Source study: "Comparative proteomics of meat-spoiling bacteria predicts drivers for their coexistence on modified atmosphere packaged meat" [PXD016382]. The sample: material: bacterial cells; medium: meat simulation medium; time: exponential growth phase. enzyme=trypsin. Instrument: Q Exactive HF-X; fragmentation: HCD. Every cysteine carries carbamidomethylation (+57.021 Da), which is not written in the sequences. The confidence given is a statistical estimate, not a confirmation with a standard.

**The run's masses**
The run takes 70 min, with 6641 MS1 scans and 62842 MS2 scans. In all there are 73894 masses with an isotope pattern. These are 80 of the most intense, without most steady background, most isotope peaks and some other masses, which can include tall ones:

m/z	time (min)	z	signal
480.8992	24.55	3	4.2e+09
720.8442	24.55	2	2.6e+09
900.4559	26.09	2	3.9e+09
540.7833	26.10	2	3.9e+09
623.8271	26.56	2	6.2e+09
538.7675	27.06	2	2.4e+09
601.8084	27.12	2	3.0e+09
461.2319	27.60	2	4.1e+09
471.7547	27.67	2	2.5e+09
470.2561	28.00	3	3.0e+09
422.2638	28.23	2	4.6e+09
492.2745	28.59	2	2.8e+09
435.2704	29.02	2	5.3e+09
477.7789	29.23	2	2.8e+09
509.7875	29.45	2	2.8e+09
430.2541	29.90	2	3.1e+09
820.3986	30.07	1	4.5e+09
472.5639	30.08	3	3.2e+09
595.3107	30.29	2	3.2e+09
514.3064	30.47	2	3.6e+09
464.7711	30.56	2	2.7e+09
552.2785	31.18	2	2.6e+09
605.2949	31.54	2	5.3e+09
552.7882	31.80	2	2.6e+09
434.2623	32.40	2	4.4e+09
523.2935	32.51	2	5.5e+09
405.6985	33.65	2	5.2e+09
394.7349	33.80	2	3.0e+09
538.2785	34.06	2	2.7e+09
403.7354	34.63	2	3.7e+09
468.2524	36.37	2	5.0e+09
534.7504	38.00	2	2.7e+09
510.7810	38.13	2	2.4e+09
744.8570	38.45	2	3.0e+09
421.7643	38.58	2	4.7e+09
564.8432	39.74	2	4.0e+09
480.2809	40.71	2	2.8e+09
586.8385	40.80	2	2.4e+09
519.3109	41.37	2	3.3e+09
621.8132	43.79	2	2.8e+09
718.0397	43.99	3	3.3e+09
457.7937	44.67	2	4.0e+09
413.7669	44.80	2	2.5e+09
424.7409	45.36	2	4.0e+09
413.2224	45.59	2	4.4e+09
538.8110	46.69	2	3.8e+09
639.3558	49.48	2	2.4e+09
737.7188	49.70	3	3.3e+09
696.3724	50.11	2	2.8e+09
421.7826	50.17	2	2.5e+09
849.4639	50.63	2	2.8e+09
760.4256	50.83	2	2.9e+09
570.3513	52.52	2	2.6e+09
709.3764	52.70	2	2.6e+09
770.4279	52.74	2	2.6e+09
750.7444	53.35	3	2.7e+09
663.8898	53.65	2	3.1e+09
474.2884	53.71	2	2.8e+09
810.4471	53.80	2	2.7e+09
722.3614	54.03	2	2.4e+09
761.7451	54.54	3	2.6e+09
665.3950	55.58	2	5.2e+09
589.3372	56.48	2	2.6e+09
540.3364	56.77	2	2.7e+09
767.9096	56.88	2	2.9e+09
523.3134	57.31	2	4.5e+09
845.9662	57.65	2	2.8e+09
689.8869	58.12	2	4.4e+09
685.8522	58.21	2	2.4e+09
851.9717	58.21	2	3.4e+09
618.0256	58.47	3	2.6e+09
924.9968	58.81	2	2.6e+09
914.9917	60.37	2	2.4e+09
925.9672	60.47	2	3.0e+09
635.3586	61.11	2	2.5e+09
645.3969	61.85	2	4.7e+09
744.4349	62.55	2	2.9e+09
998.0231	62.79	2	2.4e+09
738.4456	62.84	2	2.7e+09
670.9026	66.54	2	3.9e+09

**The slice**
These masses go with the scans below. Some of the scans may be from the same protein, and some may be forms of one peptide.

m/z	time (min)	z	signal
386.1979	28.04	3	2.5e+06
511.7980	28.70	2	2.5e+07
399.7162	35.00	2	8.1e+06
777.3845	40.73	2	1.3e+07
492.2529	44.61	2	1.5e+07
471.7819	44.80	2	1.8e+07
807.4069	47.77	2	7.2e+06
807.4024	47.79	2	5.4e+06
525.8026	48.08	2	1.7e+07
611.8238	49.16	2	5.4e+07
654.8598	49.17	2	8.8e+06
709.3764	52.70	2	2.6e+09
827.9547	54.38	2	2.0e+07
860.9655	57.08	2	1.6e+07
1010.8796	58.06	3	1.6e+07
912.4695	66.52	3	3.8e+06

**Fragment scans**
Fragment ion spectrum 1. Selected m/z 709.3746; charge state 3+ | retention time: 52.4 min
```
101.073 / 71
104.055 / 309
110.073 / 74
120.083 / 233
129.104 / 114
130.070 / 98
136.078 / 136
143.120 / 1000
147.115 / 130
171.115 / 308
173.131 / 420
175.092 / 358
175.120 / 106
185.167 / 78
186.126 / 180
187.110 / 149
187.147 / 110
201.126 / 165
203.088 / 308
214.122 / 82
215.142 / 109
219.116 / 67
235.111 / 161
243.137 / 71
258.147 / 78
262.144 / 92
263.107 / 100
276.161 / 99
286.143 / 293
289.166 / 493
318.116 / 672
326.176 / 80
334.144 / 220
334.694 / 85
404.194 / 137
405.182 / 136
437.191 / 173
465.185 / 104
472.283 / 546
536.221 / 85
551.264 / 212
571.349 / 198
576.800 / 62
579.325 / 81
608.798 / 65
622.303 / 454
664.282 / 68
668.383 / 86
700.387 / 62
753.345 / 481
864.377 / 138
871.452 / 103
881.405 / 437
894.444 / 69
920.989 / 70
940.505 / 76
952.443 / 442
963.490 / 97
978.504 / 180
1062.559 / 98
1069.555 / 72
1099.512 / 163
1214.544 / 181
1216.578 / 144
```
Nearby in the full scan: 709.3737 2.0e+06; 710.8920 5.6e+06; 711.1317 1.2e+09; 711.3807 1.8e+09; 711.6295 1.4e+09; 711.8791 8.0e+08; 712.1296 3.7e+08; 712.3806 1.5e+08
Likeliest peptide: GIDVDNITHVVNYDVPVEK
Reliability: highly likely, 90%
Other contenders: -
From: ATP-dependent RNA helicase DbpA (dbpA, A0AAW9K190)
Explained peaks: immonium H at 110.073 | y1-H2O at 129.104 | y2-NH3^2 at 130.070 | immonium Y at 136.078 | a2 at 143.120 | y1 at 147.115 | b2 at 171.115 | a3 at 258.147 | y2 at 276.161 | b3 at 286.143 | internal PVE at 326.176 | y4 at 472.283 | y5 at 571.349 | y15^2 at 871.452 | y16^2 at 920.989 | y8 at 963.490 | y17^2 at 978.504 | y9 at 1062.559
Further peaks fit a co-eluting peptide: MADFAQMAFDNR, 2+, precursor 708.82. Ions: y1 at 175.120 | b2 at 203.088 | y2 at 289.166 | b3 at 318.116 | y3 at 404.194 | b4 at 465.185 | b5 at 536.221 | y4 at 551.264 | y5 at 622.303 | b6 at 664.282 | y6 at 753.345 | y7 at 881.405 | y8 at 952.443 | y9 at 1099.512 | y10 at 1214.544

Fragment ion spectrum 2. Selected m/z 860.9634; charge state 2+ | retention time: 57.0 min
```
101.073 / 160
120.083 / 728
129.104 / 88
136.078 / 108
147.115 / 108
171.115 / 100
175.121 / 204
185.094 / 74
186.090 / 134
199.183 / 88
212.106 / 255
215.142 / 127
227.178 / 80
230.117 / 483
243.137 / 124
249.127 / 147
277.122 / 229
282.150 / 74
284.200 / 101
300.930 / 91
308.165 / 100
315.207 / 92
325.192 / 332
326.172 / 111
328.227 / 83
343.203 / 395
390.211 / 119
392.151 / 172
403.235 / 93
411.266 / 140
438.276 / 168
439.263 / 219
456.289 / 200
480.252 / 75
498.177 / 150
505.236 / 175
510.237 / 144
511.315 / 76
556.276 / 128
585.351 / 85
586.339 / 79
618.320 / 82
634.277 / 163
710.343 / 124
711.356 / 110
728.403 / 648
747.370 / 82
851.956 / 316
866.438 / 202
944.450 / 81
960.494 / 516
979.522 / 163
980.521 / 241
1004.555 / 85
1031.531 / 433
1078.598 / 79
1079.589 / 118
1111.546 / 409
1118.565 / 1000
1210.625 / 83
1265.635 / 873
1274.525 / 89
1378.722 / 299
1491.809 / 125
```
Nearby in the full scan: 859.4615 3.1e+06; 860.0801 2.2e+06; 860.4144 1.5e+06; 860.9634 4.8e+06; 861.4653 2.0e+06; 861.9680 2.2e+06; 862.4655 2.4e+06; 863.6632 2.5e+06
Likeliest peptide: QTLLFSATMPVEVER
Reliability: almost certain, 99%
Other contenders: -
From: ATP-dependent RNA helicase DbpA (dbpA, A0AAW9K190)
Explained peaks: a1 at 101.073 | immonium F at 120.083 | y1 at 175.121 | internal LL-CO at 199.183 | b2-H2O at 212.106 | internal TL at 215.142 | internal LL at 227.178 | b2 at 230.117 | a3 at 315.207 | b3-H2O at 325.192 | b3-NH3 at 326.172 | internal TLL at 328.227 | b3 at 343.203 | y3 at 403.235 | b4-H2O at 438.276 | b4-NH3 at 439.263 | b4 at 456.289 | b5-H2O at 585.351 | y6 at 728.403 | precursor-H2O^2 at 851.956 | y8 at 960.494 | y9 at 1031.531 | y10 at 1118.565 | y11 at 1265.635 | y12 at 1378.722 | y13 at 1491.809

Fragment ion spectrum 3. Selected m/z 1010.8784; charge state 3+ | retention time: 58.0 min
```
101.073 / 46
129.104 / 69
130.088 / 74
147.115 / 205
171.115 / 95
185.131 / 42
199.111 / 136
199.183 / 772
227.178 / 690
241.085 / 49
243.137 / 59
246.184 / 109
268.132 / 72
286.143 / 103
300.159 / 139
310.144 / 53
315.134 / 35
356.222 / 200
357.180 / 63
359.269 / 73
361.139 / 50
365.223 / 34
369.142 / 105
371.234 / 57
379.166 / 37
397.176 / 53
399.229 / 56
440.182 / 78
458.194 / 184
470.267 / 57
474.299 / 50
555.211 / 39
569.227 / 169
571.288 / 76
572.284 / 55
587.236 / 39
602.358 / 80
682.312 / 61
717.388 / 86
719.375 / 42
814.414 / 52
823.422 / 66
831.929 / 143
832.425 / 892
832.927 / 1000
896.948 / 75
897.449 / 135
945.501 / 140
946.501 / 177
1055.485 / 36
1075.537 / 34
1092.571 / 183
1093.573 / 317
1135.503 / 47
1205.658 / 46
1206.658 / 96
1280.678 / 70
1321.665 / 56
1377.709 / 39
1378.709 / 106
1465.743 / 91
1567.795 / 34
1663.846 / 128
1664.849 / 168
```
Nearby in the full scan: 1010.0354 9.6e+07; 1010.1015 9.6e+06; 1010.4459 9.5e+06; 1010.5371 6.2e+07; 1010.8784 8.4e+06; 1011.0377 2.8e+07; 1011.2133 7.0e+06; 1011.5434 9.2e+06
Likeliest peptide: no reliable match

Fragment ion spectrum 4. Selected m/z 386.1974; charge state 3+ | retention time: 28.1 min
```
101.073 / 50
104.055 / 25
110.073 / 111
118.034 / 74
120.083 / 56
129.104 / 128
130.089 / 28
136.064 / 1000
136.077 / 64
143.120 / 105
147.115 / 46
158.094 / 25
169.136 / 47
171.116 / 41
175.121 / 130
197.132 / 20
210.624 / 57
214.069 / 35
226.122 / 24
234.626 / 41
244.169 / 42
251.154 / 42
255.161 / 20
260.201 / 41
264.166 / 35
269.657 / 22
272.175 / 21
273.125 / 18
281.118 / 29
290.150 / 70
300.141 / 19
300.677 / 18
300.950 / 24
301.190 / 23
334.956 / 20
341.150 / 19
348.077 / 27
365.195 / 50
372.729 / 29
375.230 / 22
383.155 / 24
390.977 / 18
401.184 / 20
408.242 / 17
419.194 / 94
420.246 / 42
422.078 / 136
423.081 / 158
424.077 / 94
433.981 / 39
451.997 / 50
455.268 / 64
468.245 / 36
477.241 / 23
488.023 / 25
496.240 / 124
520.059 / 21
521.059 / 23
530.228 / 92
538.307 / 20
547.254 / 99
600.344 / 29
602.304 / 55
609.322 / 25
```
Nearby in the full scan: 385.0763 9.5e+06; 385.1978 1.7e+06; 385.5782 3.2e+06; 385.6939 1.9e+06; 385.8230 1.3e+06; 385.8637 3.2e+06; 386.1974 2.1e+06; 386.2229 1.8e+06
Likeliest peptide: LHGGMIQEDR via the M+1 peak
Reliability: almost certain, 99%
Other contenders: -
From: ATP-dependent RNA helicase DbpA (dbpA, A0AAW9K190)
Explained peaks: immonium Q at 101.073 | immonium M at 104.055 | immonium H at 110.073 | y1-NH3 at 158.094 | y1 at 175.121 | b2 at 251.154 | y2-NH3 at 273.125 | y2 at 290.150 | b4 at 365.195 | internal HGGM at 383.155 | y3-H2O at 401.184 | y3 at 419.194 | a5 at 468.245 | b5 at 496.240 | y4-NH3 at 530.228 | y4 at 547.254 | b6 at 609.322

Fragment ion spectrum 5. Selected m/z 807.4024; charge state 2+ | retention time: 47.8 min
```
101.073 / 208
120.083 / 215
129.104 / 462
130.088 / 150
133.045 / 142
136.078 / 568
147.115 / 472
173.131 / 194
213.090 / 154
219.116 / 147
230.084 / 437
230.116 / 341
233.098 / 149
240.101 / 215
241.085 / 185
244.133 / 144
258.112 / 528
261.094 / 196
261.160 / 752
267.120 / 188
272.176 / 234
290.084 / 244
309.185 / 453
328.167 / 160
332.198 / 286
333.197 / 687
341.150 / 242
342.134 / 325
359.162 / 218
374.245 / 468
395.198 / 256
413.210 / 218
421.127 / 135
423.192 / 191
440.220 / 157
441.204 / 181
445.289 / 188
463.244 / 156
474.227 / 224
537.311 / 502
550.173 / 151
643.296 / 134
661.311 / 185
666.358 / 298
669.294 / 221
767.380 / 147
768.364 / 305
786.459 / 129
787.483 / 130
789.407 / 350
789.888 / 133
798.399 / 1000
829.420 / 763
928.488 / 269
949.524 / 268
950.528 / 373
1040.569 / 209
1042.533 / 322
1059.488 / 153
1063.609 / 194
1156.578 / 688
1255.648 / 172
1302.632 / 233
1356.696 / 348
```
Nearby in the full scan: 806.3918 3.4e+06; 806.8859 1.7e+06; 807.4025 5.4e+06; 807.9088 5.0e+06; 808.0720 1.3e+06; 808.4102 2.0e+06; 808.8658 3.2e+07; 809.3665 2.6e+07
Likeliest peptide: QETVNNVYEYLNK
Reliability: almost certain, 99%
Other contenders: -
From: ATP-dependent RNA helicase DbpA (dbpA, A0AAW9K190)
Explained peaks: a1 at 101.073 | y1-H2O at 129.104 | y1-NH3 at 130.088 | immonium Y at 136.078 | y1 at 147.115 | a2 at 230.116 | b2-H2O at 240.101 | b2-NH3 at 241.085 | y2-NH3 at 244.133 | b2 at 258.112 | y2 at 261.160 | internal VNN at 328.167 | b3-H2O at 341.150 | b3-NH3 at 342.134 | b3 at 359.162 | y3 at 374.245 | b4-H2O at 440.220 | b4-NH3 at 441.204 | y4 at 537.311 | y5 at 666.358 | b6-NH3 at 669.294 | b7-H2O at 767.380 | b7-NH3 at 768.364 | precursor-H2O^2 at 798.399 | y6 at 829.420 | y7 at 928.488 | y8 at 1042.533 | b9-H2O at 1059.488 | y9 at 1156.578 | y10 at 1255.648 | y11 at 1356.696
Further peaks fit a co-eluting peptide: MECEIYNQVLGQK, 2+, precursor 806.39. Ions: b2 at 261.094 | y3 at 332.198 | b3 at 421.127 | b4 at 550.173 | y7 at 786.459 | y8 at 949.524

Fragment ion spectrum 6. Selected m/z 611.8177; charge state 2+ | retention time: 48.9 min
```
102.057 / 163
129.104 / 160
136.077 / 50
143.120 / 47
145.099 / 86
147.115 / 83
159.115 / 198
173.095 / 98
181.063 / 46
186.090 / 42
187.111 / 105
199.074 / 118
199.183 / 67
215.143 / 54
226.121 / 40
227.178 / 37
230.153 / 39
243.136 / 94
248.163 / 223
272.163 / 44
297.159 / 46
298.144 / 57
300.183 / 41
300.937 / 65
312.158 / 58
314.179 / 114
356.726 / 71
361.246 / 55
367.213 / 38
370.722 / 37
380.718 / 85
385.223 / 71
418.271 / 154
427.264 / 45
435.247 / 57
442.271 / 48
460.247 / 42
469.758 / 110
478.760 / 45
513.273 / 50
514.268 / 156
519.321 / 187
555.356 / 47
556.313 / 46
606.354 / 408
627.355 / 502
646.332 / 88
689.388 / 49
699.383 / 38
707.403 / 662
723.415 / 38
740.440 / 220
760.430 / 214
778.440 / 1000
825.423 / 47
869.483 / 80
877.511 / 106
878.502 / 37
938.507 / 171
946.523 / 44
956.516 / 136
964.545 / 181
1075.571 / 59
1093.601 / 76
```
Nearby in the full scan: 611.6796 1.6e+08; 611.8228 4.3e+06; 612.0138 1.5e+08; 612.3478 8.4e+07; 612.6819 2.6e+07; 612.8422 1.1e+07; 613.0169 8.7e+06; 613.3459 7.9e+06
Likeliest peptide: TASFGIPLCEK
Reliability: highly likely, 90%
Other contenders: -
From: ATP-dependent RNA helicase DbpA (dbpA, A0AAW9K190)
Explained peaks: a2 at 145.099 | y1 at 147.115 | b2 at 173.095 | y5 at 646.332

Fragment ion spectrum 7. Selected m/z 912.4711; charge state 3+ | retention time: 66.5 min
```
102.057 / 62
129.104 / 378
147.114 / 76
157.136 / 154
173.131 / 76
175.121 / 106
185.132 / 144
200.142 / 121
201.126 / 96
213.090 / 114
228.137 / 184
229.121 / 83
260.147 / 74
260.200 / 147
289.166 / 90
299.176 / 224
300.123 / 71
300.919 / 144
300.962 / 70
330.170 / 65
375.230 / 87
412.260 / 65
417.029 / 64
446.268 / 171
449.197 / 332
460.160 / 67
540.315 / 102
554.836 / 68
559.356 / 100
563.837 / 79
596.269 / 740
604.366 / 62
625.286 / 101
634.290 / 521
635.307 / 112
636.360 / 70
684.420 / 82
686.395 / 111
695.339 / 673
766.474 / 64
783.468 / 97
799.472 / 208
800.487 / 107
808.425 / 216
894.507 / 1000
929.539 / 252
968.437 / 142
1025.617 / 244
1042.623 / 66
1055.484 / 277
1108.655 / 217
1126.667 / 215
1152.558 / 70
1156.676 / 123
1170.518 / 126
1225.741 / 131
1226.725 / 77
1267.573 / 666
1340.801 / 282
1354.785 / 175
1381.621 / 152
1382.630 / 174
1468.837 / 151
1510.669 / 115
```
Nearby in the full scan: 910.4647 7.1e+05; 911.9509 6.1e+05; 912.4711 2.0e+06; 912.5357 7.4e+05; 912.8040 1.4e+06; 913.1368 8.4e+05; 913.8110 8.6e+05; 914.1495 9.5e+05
Likeliest peptide: KMPTLLDLLTVENPDSCIVFCNR
Reliability: almost certain, 99%
Other contenders: -
From: ATP-dependent RNA helicase DbpA (dbpA, A0AAW9K190)
Explained peaks: immonium E at 102.057 | internal TV-CO at 173.131 | y1 at 175.121 | internal TV at 201.126 | internal PD at 213.090 | internal LD at 229.121 | b2 at 260.147 | y2 at 289.166 | internal PDS at 300.123 | internal TVE at 330.170 | y3 at 449.197 | b10-H2O^2 at 554.836 | b10^2 at 563.837 | y4 at 596.269 | b11-H2O^2 at 604.366 | y10-H2O^2 at 625.286 | y10^2 at 634.290 | b6 at 684.420 | y5 at 695.339 | y6 at 808.425 | b9 at 1025.617 | y8 at 1055.484 | b10-H2O at 1108.655 | b10 at 1126.667 | y9 at 1170.518 | b11 at 1225.741 | y10 at 1267.573 | b12 at 1354.785 | y11 at 1381.621 | y11 isotope at 1382.630 | b13 at 1468.837 | y12 at 1510.669

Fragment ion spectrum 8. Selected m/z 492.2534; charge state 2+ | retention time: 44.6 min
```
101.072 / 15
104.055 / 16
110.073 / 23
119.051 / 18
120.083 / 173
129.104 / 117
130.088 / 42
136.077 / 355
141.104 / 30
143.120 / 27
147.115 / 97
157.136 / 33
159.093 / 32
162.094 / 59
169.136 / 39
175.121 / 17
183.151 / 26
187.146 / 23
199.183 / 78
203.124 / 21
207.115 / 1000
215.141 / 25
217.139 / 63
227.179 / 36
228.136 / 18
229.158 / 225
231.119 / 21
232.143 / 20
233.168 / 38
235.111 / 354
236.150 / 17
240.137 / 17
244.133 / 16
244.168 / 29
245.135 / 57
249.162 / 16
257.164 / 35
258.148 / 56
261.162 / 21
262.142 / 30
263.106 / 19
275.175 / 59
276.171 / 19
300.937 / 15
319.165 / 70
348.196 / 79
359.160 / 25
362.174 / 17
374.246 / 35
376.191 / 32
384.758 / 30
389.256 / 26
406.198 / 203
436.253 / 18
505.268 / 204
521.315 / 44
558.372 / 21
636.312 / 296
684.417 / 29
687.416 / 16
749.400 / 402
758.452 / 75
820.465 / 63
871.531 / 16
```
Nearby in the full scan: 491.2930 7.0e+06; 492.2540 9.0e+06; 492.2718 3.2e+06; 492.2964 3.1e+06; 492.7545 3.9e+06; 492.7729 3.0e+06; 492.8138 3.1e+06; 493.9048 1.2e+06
Likeliest peptide: SFLMVSGDK
Reliability: almost certain, 99%
Other contenders: -
From: ATP-dependent RNA helicase DbpA (dbpA, A0AAW9K190)
Explained peaks: immonium M at 104.055 | immonium F at 120.083 | y1-H2O at 129.104 | y1-NH3 at 130.088 | y1 at 147.115 | internal MV-CO at 203.124 | a2 at 207.115 | internal LM-CO at 217.139 | internal MV at 231.119 | internal FL-CO at 233.168 | b2 at 235.111 | y2-H2O at 244.133 | internal LM at 245.135 | internal FL at 261.162 | y2 at 262.142 | y3 at 319.165 | b3 at 348.196 | internal VSGD at 359.160 | y4 at 406.198 | y5 at 505.268 | y6 at 636.312 | y7 at 749.400

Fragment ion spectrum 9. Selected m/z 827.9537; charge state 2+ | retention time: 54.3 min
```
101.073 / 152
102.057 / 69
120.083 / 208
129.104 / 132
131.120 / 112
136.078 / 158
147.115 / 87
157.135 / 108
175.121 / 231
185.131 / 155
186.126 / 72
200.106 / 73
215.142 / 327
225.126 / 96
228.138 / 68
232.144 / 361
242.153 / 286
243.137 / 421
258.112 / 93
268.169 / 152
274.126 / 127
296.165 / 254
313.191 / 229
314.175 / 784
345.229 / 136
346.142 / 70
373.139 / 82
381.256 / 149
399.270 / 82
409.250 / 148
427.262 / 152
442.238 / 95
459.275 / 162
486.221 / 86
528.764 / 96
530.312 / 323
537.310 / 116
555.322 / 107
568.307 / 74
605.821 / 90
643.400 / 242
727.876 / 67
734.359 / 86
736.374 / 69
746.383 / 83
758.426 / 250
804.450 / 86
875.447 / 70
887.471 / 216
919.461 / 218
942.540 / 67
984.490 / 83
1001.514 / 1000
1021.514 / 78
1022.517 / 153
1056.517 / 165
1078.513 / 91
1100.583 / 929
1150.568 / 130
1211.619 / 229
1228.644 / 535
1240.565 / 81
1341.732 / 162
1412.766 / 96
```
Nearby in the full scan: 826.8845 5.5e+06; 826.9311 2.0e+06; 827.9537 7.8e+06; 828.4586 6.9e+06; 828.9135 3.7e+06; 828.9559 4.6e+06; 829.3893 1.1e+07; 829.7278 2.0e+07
Likeliest peptide: ELALQVNEDIANIGR
Reliability: almost certain, 99%
Other contenders: -
From: ATP-dependent RNA helicase DbpA (dbpA, A0AAW9K190)
Explained peaks: immonium Q at 101.073 | a1 at 102.057 | internal LA-CO at 157.135 | y1 at 175.121 | internal LA at 185.131 | a2 at 215.142 | b2-H2O at 225.126 | internal QV at 228.138 | y2 at 232.144 | internal LQ at 242.153 | b2 at 243.137 | b3-H2O at 296.165 | internal ALQ at 313.191 | b3 at 314.175 | y3 at 345.229 | b4-H2O at 409.250 | b4 at 427.262 | y4 at 459.275 | y5 at 530.312 | b5-H2O at 537.310 | b5 at 555.322 | y11-H2O^2 at 605.821 | y6 at 643.400 | y7 at 758.426 | y8 at 887.471 | y9-NH3 at 984.490 | y9 at 1001.514 | y10 at 1100.583 | y11-NH3 at 1211.619 | y11 at 1228.644 | y12 at 1341.732 | y13 at 1412.766

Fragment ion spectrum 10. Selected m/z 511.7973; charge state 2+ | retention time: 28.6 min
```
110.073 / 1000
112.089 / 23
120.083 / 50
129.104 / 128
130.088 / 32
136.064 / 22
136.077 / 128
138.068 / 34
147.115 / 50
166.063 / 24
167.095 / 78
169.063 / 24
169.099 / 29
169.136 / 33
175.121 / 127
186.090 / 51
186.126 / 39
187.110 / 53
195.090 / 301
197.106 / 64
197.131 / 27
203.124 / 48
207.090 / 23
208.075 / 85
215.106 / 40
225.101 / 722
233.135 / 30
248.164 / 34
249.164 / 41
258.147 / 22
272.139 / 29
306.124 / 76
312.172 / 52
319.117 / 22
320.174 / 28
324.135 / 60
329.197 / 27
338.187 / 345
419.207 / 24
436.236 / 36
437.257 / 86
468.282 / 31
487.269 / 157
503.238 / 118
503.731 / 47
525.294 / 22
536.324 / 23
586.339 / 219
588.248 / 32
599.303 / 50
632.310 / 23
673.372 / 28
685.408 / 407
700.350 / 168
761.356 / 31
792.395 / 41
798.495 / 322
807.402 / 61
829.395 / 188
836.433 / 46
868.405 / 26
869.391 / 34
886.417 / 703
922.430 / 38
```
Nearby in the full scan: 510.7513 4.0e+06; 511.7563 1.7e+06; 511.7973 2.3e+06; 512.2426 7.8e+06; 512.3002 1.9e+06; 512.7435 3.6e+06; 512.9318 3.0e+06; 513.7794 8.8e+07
Likeliest peptide: SHIVVGTPGR
Reliability: almost certain, 99%
Other contenders: -
From: ATP-dependent RNA helicase DbpA (dbpA, A0AAW9K190)
Explained peaks: immonium H at 110.073 | immonium R-NH3 at 112.089 | y1 at 175.121 | a2 at 197.106 | b2-H2O at 207.090 | b2 at 225.101 | internal VGT at 258.147 | y3-NH3 at 312.172 | b3-H2O at 320.174 | y3 at 329.197 | b3 at 338.187 | b4 at 437.257 | y9^2 at 468.282 | y5 at 487.269 | b5 at 536.324 | y6 at 586.339 | y7 at 685.408 | y8 at 798.495
Further peaks fit a co-eluting peptide: HGETYFNR, 2+, precursor 512.24. Ions: b2 at 195.090 | b3 at 324.135 | y3 at 436.236 | b5 at 588.248 | y4 at 599.303 | y5 at 700.350 | y6 at 829.395 | y7 at 886.417

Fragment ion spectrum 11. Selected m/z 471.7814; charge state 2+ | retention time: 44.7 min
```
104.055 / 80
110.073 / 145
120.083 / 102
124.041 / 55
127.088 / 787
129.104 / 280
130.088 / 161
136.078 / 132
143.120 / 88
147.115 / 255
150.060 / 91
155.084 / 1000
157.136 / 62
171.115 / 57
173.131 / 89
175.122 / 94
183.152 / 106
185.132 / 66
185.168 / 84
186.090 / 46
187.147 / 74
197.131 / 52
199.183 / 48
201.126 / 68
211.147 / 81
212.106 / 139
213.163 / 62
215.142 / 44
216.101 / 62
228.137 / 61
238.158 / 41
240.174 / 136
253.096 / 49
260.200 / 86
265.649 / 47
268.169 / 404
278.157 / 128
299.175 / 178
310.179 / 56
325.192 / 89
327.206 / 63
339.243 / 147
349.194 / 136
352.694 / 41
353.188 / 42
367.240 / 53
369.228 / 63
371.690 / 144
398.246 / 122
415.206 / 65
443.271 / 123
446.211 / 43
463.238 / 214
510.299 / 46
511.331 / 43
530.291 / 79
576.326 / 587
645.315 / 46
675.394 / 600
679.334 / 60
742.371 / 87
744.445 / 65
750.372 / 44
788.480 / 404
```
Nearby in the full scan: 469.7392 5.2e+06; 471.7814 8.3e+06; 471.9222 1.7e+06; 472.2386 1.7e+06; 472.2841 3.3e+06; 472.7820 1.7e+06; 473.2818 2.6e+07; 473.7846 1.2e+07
Likeliest peptide: GPLVLNAMK
Reliability: almost certain, 99%
Other contenders: -
From: ATP-dependent RNA helicase DbpA (dbpA, A0AAW9K190)
Explained peaks: immonium M at 104.055 | a2 at 127.088 | y1-H2O at 129.104 | y1-NH3 at 130.088 | y1 at 147.115 | b2 at 155.084 | internal PL-CO at 183.152 | internal LV-CO at 185.168 | internal NA at 186.090 | internal PL at 211.147 | internal LV at 213.163 | internal LN at 228.137 | a3 at 240.174 | b3 at 268.169 | y2 at 278.157 | internal LNA at 299.175 | internal VLN at 327.206 | a4 at 339.243 | y3 at 349.194 | b4 at 367.240 | internal VLNA at 398.246 | y8^2 at 443.271 | y4-NH3 at 446.211 | y4 at 463.238 | y5 at 576.326 | y6 at 675.394 | y7 at 788.480

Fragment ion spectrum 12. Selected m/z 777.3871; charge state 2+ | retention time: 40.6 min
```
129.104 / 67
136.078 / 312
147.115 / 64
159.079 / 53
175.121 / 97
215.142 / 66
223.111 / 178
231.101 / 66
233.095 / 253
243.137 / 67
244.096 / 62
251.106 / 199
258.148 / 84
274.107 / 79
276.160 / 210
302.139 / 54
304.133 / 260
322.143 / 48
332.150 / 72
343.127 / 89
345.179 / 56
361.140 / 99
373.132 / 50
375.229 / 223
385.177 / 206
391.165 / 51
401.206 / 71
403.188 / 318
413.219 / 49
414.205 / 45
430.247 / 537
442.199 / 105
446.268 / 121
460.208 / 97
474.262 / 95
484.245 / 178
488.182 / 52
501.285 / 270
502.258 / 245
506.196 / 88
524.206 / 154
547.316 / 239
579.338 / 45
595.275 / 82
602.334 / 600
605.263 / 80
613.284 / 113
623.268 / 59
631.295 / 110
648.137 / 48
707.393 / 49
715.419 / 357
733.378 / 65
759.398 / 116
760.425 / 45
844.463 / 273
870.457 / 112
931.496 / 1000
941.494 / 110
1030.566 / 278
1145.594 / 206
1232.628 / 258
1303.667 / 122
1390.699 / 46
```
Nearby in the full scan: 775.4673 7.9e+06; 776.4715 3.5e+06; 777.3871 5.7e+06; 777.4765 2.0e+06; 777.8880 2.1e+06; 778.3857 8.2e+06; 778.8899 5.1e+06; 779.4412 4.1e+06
Likeliest peptide: YSASDVSEITAPSAR
Reliability: almost certain, 99%
Other contenders: -
From: ATP-dependent RNA helicase DbpA (dbpA, A0AAW9K190)
Explained peaks: immonium Y at 136.078 | internal SA at 159.079 | y1 at 175.121 | internal IT at 215.142 | a2 at 223.111 | b2-H2O at 233.095 | internal EI at 243.137 | b2 at 251.106 | internal ASD at 274.107 | internal SDV at 302.139 | b3-H2O at 304.133 | b3 at 322.143 | internal SASD at 361.140 | b4-H2O at 391.165 | y4-NH3 at 413.219 | y4 at 430.247 | y5 at 501.285 | b5-H2O at 506.196 | b5 at 524.206 | y6 at 602.334 | b6-H2O at 605.263 | y7 at 715.419 | y8 at 844.463 | y9 at 931.496 | y10 at 1030.566 | y11 at 1145.594 | y12 at 1232.628 | y13 at 1303.667 | y14 at 1390.699

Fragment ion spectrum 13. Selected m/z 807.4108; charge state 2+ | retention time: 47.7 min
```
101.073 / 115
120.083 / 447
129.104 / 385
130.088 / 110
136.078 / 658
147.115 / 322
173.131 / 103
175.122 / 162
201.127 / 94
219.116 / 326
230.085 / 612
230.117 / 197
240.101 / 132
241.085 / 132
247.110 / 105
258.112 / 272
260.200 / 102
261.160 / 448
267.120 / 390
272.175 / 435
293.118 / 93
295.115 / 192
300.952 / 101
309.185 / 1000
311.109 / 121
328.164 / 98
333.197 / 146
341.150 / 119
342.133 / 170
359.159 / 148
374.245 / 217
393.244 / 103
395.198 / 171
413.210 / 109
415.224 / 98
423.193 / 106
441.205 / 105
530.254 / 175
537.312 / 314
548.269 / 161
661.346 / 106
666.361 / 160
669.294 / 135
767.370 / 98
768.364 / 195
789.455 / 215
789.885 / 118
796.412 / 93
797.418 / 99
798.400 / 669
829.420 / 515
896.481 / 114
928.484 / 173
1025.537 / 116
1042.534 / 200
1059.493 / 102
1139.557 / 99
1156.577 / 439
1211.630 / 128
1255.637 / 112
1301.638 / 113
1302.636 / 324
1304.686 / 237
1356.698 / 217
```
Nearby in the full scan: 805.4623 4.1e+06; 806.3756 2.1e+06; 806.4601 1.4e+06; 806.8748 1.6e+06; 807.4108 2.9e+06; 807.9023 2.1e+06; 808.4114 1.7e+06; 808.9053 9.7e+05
The same precursor as scan 5 and at about the same time. Shared peaks include scan 5's y3, y4, y5, y6, y7, y8, y9 and y11.
Likeliest peptide: QETVNNVYEYLNK
Reliability: highly likely, 90%
Other contenders: -
From: ATP-dependent RNA helicase DbpA (dbpA, A0AAW9K190)
Explained peaks: a1 at 101.073 | y1-H2O at 129.104 | y1-NH3 at 130.088 | immonium Y at 136.078 | y1 at 147.115 | internal TV-CO at 173.131 | internal TV at 201.127 | a2 at 230.117 | b2-H2O at 240.101 | b2-NH3 at 241.085 | b2 at 258.112 | y2 at 261.160 | internal YE at 293.118 | internal VNN at 328.164 | b3-H2O at 341.150 | b3-NH3 at 342.133 | b3 at 359.159 | y3 at 374.245 | b4-NH3 at 441.205 | y4 at 537.312 | y5 at 666.361 | b6-NH3 at 669.294 | b7-NH3 at 768.364 | precursor-H2O^2 at 798.400 | y6 at 829.420 | y7 at 928.484 | y8 at 1042.534 | b9-H2O at 1059.493 | y9-NH3 at 1139.557 | y9 at 1156.577 | y11 at 1356.698

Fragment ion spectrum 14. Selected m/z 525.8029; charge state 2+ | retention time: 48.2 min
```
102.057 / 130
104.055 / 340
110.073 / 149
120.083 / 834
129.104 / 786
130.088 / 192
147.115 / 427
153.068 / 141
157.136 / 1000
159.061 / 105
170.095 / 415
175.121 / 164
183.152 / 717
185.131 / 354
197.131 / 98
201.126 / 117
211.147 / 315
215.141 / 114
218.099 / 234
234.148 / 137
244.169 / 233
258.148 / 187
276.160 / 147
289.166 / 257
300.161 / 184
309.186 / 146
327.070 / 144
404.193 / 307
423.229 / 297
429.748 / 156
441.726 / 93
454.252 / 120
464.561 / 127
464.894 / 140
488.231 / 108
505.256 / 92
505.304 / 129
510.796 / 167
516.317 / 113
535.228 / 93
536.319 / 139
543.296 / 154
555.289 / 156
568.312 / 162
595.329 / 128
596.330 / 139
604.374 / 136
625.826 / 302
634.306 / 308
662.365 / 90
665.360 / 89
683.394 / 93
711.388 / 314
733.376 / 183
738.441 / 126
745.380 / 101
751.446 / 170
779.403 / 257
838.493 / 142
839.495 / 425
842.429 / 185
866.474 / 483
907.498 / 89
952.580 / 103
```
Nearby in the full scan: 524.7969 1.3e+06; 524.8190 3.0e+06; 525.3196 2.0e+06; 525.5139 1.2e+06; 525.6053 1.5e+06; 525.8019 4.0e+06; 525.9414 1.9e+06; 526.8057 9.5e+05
Likeliest peptide: AIDFVGTISK
Reliability: almost certain, 99%
Other contenders: -
From: ATP-dependent RNA helicase DbpA (dbpA, A0AAW9K190)
Explained peaks: immonium F at 120.083 | y1-H2O at 129.104 | y1-NH3 at 130.088 | y1 at 147.115 | a2 at 157.136 | b2 at 185.131 | y2 at 234.148 | internal VGT at 258.148 | b3 at 300.161 | y5 at 505.304 | y6 at 604.374 | y7 at 751.446 | y8 at 866.474

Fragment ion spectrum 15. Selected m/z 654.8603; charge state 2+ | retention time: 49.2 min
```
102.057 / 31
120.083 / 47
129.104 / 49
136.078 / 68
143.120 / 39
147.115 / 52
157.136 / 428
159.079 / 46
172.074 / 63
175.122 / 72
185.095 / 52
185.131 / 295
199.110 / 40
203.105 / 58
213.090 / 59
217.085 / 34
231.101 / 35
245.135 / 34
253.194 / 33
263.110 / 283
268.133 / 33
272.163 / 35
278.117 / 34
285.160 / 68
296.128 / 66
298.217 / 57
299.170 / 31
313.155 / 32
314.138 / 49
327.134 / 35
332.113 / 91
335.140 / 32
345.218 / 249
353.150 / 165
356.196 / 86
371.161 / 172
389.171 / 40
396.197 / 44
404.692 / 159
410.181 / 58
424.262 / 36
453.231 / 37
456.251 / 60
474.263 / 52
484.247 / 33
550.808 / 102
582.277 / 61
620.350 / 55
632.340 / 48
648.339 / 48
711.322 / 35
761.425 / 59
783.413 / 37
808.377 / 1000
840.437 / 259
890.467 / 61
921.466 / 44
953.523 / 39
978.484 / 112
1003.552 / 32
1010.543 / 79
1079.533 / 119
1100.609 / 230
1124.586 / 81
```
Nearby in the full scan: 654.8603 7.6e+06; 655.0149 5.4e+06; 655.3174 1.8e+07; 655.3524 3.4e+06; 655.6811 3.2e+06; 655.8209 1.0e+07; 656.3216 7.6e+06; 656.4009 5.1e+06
Likeliest peptide: ALNGLGYFQPTK
Reliability: almost certain, 99%
Other contenders: -
From: ATP-dependent RNA helicase DbpA (dbpA, A0AAW9K190)
Explained peaks: immonium F at 120.083 | y1-H2O at 129.104 | immonium Y at 136.078 | y1 at 147.115 | a2 at 157.136 | b2 at 185.131 | internal LNG at 285.160 | y3 at 345.218 | b4 at 356.196 | y4-NH3 at 456.251 | y5 at 620.350 | y6 at 783.413 | y7 at 840.437 | y8 at 953.523 | y9 at 1010.543 | y10 at 1124.586
Further peaks fit a co-eluting peptide: ETTGLPEEFMR, 2+, precursor 655.32. Ions: y1 at 175.122 | b2 at 231.101 | b4 at 389.171 | y3 at 453.231 | y4 at 582.277 | y5 at 711.322 | y6 at 808.377 | y7 at 921.466 | y8 at 978.484 | y9 at 1079.533

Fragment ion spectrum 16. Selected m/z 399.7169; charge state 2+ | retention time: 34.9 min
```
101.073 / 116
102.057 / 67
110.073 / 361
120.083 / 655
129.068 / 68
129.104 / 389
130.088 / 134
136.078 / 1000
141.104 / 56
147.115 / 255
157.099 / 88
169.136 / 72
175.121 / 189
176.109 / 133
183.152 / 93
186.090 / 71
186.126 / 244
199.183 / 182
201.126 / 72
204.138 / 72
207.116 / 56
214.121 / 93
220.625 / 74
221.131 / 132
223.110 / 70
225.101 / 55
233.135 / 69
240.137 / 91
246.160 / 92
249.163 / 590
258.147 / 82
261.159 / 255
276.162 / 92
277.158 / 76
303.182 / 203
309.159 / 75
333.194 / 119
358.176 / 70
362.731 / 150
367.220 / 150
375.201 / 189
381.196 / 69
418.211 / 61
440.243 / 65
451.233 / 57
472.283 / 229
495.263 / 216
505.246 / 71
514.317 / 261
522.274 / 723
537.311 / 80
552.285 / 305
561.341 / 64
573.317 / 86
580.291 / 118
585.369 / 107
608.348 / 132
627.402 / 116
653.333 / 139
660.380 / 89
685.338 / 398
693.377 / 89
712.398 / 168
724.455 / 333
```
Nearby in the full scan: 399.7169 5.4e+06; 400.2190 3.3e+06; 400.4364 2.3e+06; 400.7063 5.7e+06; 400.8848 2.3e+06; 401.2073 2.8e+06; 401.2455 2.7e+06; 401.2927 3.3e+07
Likeliest peptide: LYFNGGK
Reliability: almost certain, 99%
Other contenders: -
From: ATP-dependent RNA helicase DbpA (dbpA, A0AAW9K190)
Explained peaks: immonium F at 120.083 | y1-H2O at 129.104 | y1-NH3 at 130.088 | immonium Y at 136.078 | y1 at 147.115 | y2-H2O at 186.126 | y2 at 204.138 | a2 at 249.163 | y3 at 261.159 | b2 at 277.158 | y4-NH3 at 358.176 | y4 at 375.201 | y5-NH3 at 505.246 | y5 at 522.274 | y6 at 685.338

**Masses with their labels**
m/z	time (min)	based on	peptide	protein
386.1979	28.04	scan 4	LHGGMIQEDR via the M+1 peak	dbpA
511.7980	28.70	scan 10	SHIVVGTPGR	dbpA
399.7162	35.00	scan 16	LYFNGGK	dbpA
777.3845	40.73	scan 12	YSASDVSEITAPSAR	dbpA
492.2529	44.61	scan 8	SFLMVSGDK	dbpA
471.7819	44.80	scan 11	GPLVLNAMK	dbpA
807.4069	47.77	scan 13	QETVNNVYEYLNK	dbpA
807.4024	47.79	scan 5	QETVNNVYEYLNK	dbpA
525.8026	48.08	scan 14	AIDFVGTISK	dbpA
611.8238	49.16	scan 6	TASFGIPLCEK	dbpA
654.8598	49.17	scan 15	ALNGLGYFQPTK	dbpA
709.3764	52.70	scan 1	GIDVDNITHVVNYDVPVEK	dbpA
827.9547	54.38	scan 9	ELALQVNEDIANIGR	dbpA
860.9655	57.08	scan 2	QTLLFSATMPVEVER	dbpA
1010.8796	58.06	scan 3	unknown	-
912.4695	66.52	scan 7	KMPTLLDLLTVENPDSCIVFCNR	dbpA

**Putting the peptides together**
- Scans 1, 2, 4, 5, 6, 7, 8, 9, 10, 11, 12, 13, 14, 15 and 16: 14 peptides of ATP-dependent RNA helicase DbpA (dbpA, A0AAW9K190). These scans cover residues 18-29, 55-65, 83-97, 123-132, 179-193, 221-265, 273-282, 306-324, 361-375, 409-415, 421-430 and 458-466 of its 483 residues.